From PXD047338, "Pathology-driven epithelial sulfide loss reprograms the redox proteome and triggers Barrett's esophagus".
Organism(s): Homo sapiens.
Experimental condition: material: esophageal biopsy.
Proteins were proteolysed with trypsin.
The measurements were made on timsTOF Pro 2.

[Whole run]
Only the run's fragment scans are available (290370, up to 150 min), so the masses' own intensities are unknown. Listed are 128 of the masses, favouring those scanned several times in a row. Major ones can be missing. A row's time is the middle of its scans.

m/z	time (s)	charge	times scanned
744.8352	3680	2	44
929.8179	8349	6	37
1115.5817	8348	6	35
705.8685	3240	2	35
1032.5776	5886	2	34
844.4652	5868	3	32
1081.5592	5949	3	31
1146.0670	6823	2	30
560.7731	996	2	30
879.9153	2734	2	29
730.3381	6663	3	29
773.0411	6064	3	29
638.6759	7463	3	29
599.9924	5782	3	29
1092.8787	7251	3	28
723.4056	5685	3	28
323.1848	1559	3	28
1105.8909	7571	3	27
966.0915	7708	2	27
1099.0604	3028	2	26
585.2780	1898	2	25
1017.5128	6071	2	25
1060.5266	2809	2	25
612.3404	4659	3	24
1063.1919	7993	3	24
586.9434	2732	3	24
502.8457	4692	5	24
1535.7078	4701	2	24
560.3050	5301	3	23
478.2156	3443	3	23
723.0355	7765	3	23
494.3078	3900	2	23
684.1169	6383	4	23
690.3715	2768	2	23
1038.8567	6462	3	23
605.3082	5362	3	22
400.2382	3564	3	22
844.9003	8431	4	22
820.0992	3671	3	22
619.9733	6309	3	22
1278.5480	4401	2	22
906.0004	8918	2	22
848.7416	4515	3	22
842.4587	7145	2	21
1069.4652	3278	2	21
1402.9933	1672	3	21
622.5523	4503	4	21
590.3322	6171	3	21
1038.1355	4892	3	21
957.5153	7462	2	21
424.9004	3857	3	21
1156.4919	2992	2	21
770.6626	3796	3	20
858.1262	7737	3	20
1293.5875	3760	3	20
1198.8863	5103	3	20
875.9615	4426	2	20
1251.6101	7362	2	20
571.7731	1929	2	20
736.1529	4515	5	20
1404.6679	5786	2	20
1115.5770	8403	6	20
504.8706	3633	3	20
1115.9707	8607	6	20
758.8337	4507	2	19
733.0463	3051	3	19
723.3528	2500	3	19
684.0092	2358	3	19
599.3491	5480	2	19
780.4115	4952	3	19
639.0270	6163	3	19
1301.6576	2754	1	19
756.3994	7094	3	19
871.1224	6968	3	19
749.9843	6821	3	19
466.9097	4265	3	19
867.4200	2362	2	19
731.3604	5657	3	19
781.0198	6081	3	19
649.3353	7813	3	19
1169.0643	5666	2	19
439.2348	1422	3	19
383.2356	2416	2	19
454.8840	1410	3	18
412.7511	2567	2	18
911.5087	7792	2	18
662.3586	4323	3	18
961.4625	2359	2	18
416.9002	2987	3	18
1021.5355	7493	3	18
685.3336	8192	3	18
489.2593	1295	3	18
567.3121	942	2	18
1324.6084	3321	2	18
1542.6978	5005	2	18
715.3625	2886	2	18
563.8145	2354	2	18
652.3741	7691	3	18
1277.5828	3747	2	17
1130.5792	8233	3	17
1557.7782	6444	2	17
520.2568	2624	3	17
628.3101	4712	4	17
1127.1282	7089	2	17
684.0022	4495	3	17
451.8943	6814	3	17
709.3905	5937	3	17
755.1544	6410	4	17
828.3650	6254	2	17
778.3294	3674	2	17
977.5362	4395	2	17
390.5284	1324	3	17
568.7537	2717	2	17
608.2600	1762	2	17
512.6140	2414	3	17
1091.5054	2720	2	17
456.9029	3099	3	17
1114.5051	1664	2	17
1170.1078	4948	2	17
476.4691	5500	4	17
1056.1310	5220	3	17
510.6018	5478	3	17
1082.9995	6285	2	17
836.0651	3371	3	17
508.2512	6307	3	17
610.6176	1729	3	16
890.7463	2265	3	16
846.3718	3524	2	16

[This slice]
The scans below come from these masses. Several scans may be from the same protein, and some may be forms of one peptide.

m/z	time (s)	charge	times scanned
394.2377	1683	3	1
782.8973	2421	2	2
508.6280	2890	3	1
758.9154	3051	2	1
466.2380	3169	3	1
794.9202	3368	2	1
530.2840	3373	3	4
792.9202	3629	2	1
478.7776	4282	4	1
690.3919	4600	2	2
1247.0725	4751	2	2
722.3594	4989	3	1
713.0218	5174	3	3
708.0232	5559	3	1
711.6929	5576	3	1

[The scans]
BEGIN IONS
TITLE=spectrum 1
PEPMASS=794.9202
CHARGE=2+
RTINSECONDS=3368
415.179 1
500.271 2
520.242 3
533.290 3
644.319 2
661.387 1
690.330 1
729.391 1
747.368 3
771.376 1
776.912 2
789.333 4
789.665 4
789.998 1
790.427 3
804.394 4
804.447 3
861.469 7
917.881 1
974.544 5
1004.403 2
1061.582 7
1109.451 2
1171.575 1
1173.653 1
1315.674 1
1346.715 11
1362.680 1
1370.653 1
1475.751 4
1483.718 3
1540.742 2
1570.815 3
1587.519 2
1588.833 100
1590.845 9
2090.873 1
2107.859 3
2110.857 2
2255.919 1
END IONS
What each peak is:
mz,ion
533.290,y5
661.387,y6
790.427,y7
861.469,y8
974.544,y9
1061.582,y10
1346.715,y13
1475.751,y14
415.179,b4
1171.575,b11
1588.833,prec
Peptide matches:
1. LEGDLSLAEKDVTAK - 0.99

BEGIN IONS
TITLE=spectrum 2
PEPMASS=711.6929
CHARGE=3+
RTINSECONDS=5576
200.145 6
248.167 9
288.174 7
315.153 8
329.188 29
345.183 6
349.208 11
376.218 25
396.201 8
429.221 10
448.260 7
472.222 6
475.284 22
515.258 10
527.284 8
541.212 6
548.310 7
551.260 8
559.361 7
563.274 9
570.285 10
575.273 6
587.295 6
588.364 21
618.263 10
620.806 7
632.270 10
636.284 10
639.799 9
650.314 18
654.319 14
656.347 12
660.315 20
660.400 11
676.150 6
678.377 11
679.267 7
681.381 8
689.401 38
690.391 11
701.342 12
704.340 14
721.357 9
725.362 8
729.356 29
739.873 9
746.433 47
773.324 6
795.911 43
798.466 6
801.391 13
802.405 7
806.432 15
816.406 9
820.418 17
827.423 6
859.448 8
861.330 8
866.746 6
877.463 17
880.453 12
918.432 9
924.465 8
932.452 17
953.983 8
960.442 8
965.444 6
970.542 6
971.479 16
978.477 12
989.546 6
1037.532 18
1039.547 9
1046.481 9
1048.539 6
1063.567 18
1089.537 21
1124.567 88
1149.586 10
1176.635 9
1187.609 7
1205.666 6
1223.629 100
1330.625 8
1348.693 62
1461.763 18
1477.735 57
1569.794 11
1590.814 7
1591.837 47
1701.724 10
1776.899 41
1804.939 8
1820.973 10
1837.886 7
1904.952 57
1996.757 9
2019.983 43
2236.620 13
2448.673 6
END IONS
What each peak is:
mz,ion
349.208,y3
806.432,y7
877.463,y8
1063.567,y10
1176.635,y11
1348.693,y13
1477.735,y14
1590.814,y15
795.911,y15^2
1776.899,y16
924.465,y17^2
1904.952,y18
2019.983,y19
656.347,b6
859.448,y8-H2O
880.453,y16-NH3^2
Peptide matches:
1. LDGAWLEGDLSVADKDVTTK - 0.99

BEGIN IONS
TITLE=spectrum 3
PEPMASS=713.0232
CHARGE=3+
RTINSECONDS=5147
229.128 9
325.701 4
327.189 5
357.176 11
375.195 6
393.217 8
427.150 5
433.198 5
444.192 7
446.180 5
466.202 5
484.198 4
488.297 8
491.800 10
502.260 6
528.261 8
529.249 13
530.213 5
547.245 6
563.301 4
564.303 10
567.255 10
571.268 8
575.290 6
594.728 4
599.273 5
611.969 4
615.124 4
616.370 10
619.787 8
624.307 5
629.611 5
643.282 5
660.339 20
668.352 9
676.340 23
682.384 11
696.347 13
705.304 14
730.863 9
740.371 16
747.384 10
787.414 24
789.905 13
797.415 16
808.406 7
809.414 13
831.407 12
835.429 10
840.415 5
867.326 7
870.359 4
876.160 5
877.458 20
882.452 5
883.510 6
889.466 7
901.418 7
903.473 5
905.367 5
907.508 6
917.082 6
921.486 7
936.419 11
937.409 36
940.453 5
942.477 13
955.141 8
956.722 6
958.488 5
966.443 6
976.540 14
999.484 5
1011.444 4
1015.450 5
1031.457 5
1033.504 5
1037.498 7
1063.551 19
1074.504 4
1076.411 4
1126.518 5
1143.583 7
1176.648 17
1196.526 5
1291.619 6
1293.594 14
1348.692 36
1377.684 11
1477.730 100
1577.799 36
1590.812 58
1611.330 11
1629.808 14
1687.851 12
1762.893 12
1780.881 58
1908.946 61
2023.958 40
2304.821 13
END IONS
Compared with scan 2, the neutral mass is about 3.99 Da heavier. Recurring here: scan 2's y8, y10, y11, y13, y14 and y15. Shifted by that mass: that scan's b6 to 660.339, y16 to 1780.881, y18 to 1908.946, y19 to 2023.958.
What each peak is:
mz,ion
563.301,y5
877.458,y8
976.540,y9
1063.551,y10
1176.648,y11
1348.692,y13
1477.730,y14
1590.812,y15
1780.881,y16
1908.946,y18
2023.958,y19
357.176,b4
547.245,b5
660.339,b6
1074.504,b10
730.863,y14-NH3^2
1762.893,y16-H2O
Peptide matches:
1. LDGAW[Trp->Kynurenin]LEGDLSVADKDVTTK - 0.90

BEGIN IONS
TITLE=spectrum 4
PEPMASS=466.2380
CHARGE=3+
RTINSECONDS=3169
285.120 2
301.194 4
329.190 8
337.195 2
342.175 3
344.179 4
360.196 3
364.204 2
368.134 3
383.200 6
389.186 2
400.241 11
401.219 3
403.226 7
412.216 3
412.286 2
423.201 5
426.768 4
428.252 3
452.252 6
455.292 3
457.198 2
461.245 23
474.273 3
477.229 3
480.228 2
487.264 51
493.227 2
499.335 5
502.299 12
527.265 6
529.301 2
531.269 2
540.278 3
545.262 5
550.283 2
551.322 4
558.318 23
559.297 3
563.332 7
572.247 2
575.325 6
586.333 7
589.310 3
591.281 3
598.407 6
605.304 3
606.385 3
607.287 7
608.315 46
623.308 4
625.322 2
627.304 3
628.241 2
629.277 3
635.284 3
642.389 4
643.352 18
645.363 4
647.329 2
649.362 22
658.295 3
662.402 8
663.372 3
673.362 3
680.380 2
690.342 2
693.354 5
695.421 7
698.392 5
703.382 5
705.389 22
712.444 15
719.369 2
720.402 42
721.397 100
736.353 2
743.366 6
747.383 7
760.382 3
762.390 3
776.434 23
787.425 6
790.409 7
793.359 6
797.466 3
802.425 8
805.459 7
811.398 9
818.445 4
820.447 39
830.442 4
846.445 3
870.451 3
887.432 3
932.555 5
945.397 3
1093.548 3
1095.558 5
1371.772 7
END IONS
What each peak is:
mz,ion
329.190,y3
487.264,y5
586.333,y6
643.352,y7
790.409,y8
625.322,y12^2
423.201,b3
607.287,b5
383.200,y4-NH3
736.353,b6-H2O
747.383,b7-CH4SO
793.359,b7-H2O
846.445,b8-CH4SO
Peptide matches:
1. FKM[Oxidation]PSFGVSAPGR - 0.90

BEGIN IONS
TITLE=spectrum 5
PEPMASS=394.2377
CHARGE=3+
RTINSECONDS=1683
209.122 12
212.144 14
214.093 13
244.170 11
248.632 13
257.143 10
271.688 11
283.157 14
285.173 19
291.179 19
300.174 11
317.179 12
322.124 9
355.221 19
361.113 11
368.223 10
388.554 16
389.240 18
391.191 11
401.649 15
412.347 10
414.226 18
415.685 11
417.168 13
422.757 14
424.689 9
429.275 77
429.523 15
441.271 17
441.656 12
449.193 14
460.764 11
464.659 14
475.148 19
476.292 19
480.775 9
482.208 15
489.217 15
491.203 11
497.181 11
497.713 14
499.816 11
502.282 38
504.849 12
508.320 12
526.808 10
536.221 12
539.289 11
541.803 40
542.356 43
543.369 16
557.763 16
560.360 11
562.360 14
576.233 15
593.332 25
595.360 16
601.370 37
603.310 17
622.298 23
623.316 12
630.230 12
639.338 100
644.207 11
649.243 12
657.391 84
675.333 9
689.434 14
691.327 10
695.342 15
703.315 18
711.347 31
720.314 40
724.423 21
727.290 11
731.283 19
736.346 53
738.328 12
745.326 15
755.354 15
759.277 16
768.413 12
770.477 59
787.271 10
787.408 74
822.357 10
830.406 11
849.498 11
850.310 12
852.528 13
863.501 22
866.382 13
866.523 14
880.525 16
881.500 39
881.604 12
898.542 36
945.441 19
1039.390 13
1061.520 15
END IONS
What each peak is:
mz,ion
244.170,y2
429.275,y4
542.356,y5
271.688,y5^2
657.391,y6
770.477,y7
898.542,y8
526.808,y10^2
639.338,b6
880.525,b8
881.500,y8-NH3
863.501,b8-NH3
460.764,b9-NH3^2
852.528,a8
Peptide matches:
1. KGPQIDIKGPK - 0.99

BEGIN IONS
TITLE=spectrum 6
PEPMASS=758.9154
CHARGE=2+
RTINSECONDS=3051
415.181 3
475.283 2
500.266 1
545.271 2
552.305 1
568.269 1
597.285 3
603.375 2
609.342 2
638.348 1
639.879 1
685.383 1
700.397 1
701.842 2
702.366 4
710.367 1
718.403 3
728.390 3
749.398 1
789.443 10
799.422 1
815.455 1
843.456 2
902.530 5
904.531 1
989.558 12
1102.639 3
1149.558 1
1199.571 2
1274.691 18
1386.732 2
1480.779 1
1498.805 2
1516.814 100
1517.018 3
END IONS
What each peak is:
mz,ion
475.283,y5
603.375,y6
718.403,y7
789.443,y8
902.530,y9
989.558,y10
1102.639,y11
609.342,y12^2
1274.691,y13
702.366,y14^2
415.181,b4
728.390,b7
799.422,b8
700.397,y7-H2O
1386.732,y14-NH3
597.285,b6-H2O
710.367,b7-H2O
1516.814,prec
Peptide matches:
1. LEGDLSLADKGVTAK - 0.99

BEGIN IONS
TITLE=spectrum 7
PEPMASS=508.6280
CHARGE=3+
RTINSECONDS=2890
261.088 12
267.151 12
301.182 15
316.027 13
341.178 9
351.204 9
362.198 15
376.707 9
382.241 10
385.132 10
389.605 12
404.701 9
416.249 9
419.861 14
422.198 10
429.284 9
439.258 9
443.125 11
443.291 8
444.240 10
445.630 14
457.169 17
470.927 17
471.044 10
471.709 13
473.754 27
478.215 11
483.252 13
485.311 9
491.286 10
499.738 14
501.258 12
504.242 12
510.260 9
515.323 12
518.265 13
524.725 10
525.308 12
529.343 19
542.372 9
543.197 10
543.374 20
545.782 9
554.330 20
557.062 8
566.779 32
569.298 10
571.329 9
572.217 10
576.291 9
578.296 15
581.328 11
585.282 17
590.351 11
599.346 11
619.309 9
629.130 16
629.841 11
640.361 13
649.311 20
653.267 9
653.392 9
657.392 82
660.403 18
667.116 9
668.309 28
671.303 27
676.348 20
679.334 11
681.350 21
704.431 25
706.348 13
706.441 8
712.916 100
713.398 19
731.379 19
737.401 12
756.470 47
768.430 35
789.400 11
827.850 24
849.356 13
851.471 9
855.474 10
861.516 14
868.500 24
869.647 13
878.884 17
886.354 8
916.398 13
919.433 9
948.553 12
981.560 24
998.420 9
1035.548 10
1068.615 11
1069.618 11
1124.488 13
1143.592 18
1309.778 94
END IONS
What each peak is:
mz,ion
301.182,y3
429.284,y4
542.372,y5
657.392,y6
756.470,y7
981.560,y9
491.286,y9^2
1068.615,y10
1309.778,y12
712.916,y13^2
640.361,b6
768.430,b7
590.351,y11-NH3^2
439.258,b4-NH3
525.308,b5-H2O
483.252,b9-NH3^2
1069.618,y10 M+1
Peptide matches:
1. VDLKSPQVDIKGPK - 0.99

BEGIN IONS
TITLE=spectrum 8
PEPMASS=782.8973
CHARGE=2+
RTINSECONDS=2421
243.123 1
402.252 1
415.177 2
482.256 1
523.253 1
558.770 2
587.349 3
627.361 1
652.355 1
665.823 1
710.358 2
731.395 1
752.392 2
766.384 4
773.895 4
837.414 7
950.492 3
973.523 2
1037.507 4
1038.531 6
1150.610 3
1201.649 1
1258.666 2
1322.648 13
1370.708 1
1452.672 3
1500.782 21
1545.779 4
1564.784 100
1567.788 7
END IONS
What each peak is:
mz,ion
523.253,y5
766.384,y7
837.414,y8
950.492,y9
1150.610,y11
1322.648,y13
415.177,b4
587.349,y6-CH4SO
973.523,y10-CH4SO
1258.666,y13-CH4SO
710.358,b7-H2O
665.823,b13-NH3^2
773.895,prec-H2O^2
1564.784,prec
Peptide matches:
1. LEGDLSLADKGM[Oxidation]TAK - 0.90

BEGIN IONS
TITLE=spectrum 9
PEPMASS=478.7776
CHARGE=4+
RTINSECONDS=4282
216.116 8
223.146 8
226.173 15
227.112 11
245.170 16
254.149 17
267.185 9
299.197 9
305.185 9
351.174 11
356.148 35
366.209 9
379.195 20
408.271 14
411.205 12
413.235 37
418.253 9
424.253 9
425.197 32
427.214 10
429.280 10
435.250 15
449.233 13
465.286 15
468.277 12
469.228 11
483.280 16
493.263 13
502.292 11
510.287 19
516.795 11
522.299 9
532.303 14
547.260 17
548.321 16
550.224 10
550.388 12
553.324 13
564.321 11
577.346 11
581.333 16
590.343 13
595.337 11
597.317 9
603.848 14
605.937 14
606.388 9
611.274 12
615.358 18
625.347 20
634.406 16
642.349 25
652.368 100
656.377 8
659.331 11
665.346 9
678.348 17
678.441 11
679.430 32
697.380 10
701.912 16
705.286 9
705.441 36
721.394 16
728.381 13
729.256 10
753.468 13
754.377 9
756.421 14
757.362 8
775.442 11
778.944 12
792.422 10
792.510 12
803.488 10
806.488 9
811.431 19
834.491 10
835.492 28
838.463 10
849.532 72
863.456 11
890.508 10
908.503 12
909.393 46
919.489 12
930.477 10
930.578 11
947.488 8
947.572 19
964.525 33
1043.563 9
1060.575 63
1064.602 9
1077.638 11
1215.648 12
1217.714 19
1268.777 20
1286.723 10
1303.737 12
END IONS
What each peak is:
mz,ion
679.430,y6
792.510,y7
849.532,y8
1077.638,y10
603.848,y11^2
1303.737,y12
652.368,y12^2
435.250,y12^3
701.912,y13^2
468.277,y13^3
778.944,y15^2
413.235,b4
510.287,b5
595.337,y11-NH3^2
1286.723,y12-NH3
1215.648,b12-H2O
254.149,int. GPV
356.148,int. PEE
Peptide matches:
1. LLEGPVPEEVGLKGHLPK - 0.99

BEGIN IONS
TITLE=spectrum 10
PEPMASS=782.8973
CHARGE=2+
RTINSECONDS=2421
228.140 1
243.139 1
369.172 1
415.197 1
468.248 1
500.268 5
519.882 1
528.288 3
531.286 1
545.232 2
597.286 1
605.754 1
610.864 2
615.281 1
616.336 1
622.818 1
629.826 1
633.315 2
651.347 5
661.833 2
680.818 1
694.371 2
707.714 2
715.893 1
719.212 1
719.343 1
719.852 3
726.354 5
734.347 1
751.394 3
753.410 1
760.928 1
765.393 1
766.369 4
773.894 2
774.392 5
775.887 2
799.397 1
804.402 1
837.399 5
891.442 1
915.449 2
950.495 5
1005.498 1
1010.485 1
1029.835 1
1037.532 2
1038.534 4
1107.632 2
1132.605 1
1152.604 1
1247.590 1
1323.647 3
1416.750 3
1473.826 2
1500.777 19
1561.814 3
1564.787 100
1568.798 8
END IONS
Same precursor as scan 8 and at about the same time. Recurring here: scan 8's y7, y8 and y9.
What each peak is:
mz,ion
651.347,y6
766.369,y7
837.399,y8
950.495,y9
1037.532,y10
633.315,y12^2
661.833,y13^2
726.354,y14^2
1132.605,y11-H2O
597.286,b6-H2O
615.281,b12-NH3^2
773.894,prec-H2O^2
774.392,prec-NH3^2
1564.787,prec
Peptide matches:
1. LEGDLSLADKGM[Oxidation]TAK - 0.99

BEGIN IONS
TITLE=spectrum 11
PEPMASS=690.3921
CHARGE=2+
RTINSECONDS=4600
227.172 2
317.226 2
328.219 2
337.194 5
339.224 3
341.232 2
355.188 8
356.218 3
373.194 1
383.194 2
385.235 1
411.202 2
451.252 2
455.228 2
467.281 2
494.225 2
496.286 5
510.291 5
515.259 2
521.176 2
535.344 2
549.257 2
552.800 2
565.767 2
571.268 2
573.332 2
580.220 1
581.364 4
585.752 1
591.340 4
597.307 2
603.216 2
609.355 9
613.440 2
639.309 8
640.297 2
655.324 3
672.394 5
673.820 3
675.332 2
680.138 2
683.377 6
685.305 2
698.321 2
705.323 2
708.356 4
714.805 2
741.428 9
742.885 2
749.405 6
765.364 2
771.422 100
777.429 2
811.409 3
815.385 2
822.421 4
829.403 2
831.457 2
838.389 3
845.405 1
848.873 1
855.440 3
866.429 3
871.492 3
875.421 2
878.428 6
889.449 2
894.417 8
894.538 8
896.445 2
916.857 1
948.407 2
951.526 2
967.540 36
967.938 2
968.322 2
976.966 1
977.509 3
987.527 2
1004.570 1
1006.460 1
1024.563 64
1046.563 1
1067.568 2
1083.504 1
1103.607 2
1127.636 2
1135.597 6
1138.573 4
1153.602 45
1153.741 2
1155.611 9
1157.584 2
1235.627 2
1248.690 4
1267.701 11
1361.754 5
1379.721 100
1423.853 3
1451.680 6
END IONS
What each peak is:
mz,ion
771.422,y7
967.540,y9
1024.563,y10
1153.602,y11
227.172,b2
356.218,b3
510.291,b5
609.355,b6
1135.597,y11-H2O
1248.690,y12-H2O
591.340,b6-H2O
328.219,a3
581.364,a6
Peptide matches:
1. LLEGPVPEEVGLK - 0.90

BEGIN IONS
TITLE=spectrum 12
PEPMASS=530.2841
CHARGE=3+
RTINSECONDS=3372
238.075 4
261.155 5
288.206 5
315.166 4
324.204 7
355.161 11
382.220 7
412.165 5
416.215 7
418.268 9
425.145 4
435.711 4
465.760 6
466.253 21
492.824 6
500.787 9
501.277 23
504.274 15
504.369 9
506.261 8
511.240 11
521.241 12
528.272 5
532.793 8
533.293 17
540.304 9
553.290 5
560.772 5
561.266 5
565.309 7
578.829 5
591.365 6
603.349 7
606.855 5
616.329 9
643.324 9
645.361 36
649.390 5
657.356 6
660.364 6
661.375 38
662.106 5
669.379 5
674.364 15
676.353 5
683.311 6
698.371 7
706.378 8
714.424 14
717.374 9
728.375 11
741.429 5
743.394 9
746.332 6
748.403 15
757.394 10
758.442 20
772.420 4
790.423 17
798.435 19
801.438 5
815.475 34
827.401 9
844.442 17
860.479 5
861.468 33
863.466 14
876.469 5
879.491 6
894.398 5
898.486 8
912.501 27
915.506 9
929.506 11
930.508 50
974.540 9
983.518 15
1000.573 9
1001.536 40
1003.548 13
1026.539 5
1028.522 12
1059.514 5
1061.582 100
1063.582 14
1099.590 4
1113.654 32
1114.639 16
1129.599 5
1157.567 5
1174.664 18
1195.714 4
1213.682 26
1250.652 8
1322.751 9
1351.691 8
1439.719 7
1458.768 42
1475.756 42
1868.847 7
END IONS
Same neutral mass as scan 1, at another charge and at about the same time. Recurring here: that scan's y5, y6, y7, y8, y9, y10 and y14.
What each peak is:
mz,ion
418.268,y4
533.293,y5
661.375,y6
790.423,y7
861.468,y8
974.540,y9
1061.582,y10
1174.664,y11
645.361,y12^2
1475.756,y14
528.272,b5
728.375,b7
772.420,y7-H2O
844.442,y8-NH3
578.829,y11-H2O^2
Peptide matches:
1. LEGDLSLAEKDVTAK - 0.99

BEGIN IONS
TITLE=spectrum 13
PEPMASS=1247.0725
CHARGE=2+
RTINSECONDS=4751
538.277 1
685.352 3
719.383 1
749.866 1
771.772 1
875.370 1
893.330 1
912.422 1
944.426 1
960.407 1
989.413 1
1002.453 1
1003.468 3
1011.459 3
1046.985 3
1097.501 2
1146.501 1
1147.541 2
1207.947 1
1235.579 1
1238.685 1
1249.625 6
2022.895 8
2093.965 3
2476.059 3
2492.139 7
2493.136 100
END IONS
What each peak is:
mz,ion
685.352,y6
1147.541,y10
1011.459,y18^2
1046.985,y19^2
1097.501,y20^2
912.422,b9
1146.501,b11
2022.895,b19
1002.453,y18-H2O^2
2493.136,prec
Peptide matches:
1. AEVTAPDVEM[Oxidation]SLSSM[Oxidation]EVDVQAPR - 0.90

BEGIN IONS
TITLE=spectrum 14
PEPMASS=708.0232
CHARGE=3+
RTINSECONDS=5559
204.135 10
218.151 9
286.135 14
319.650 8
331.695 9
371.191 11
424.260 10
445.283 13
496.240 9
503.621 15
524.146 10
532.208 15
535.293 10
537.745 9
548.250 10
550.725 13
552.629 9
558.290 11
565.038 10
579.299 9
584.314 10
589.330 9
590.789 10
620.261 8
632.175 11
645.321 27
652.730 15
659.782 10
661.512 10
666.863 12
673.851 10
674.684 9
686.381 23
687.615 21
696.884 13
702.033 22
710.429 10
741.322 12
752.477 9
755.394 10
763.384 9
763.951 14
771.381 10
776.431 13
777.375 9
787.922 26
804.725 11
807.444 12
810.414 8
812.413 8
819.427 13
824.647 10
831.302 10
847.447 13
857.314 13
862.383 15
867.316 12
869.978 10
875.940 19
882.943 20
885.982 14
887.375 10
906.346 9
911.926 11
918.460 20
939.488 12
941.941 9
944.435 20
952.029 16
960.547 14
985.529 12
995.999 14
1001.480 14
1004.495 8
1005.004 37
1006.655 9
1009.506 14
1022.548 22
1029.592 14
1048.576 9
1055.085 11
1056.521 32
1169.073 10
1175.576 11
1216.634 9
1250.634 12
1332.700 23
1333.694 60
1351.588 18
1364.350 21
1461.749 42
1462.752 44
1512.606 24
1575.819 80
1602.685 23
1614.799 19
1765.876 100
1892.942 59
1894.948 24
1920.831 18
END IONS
What each peak is:
mz,ion
218.151,y2
847.447,y8
960.547,y9
882.943,y16^2
918.460,y17^2
1892.942,y18
1004.495,y19^2
286.135,b3
755.394,b7
812.413,b8
537.745,b10^2
1005.004,y19^2 M+1
Peptide matches:
1. LDGARLEGDM[Oxidation]SLADKDVTAK as its M+1 isotope - 0.75

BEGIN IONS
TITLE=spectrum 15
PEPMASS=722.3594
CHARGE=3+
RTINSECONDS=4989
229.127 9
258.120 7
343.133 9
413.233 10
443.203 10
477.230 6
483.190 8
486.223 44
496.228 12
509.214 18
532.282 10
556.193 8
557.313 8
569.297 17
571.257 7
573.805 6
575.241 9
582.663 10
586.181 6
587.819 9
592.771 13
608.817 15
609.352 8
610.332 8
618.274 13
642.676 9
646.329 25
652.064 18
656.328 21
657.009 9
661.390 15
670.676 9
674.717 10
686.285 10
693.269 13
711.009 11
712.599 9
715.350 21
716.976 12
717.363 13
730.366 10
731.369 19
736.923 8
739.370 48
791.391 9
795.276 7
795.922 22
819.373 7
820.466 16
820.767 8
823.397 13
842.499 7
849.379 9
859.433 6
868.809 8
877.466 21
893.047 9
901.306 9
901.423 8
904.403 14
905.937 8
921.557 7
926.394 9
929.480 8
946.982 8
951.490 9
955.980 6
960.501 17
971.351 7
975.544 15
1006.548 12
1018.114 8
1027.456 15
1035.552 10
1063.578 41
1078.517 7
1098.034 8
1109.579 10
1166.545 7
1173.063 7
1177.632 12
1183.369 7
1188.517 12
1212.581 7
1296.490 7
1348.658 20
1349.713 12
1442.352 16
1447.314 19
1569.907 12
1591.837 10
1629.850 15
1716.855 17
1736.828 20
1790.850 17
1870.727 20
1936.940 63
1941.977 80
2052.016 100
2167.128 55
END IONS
What each peak is: -
Peptide matches: not identified

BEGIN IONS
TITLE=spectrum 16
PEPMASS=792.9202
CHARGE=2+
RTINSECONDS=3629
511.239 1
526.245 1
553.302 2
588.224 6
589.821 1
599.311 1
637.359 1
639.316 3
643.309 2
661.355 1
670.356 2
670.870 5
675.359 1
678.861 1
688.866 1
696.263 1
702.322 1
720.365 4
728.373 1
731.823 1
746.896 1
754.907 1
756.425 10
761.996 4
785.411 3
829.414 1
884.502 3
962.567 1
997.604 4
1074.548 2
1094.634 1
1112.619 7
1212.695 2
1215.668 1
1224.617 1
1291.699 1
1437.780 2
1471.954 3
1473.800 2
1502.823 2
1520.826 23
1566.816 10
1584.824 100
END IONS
What each peak is:
mz,ion
756.425,y7
884.502,y8
997.604,y9
1112.619,y10
670.870,y12^2
1437.780,y13
588.224,b5
829.414,b7
1224.617,b11
1094.634,y10-H2O
1584.824,prec
Peptide matches:
1. M[Oxidation]PEVDLKGPQIDVK - 0.90

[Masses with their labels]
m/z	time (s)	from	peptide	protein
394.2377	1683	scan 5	KGPQIDIKGPK	AHNAK2
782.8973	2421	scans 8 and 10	LEGDLSLADKGM[Oxidation]TAK	AHNAK2
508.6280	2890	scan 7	VDLKSPQVDIKGPK	AHNAK2
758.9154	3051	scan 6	LEGDLSLADKGVTAK	AHNAK2
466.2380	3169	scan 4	FKM[Oxidation]PSFGVSAPGR	AHNAK2
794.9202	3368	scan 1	LEGDLSLAEKDVTAK	AHNAK2
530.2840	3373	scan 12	LEGDLSLAEKDVTAK	AHNAK2
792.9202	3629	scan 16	M[Oxidation]PEVDLKGPQIDVK	AHNAK2
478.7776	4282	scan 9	LLEGPVPEEVGLKGHLPK	AHNAK2
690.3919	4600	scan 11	LLEGPVPEEVGLK	AHNAK2
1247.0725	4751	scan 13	AEVTAPDVEM[Oxidation]SLSSM[Oxidation]EVDVQAPR	AHNAK2
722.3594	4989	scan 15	not assigned	-
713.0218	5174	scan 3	LDGAW[Trp->Kynurenin]LEGDLSVADKDVTTK	AHNAK2
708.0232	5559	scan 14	LDGARLEGDM[Oxidation]SLADKDVTAK as its M+1 isotope (uncertain)	AHNAK2, if the peptide is right
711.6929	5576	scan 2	LDGAWLEGDLSVADKDVTTK	AHNAK2

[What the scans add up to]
- Scans 1, 2, 3, 4, 5, 6, 7, 8, 9, 10, 11, 12, 13 and 16: 11 peptides of Protein AHNAK2 (AHNAK2, Q8IVF2). These scans cover residues 1993-2005, 2221-2238, 2460-2479, 2600-2622, 2630-2644, 2741-2754, 2795-2809, 3242-3252, 3404-3417 and 3455-3469 of its 5795 residues. Scan 14 may belong here too.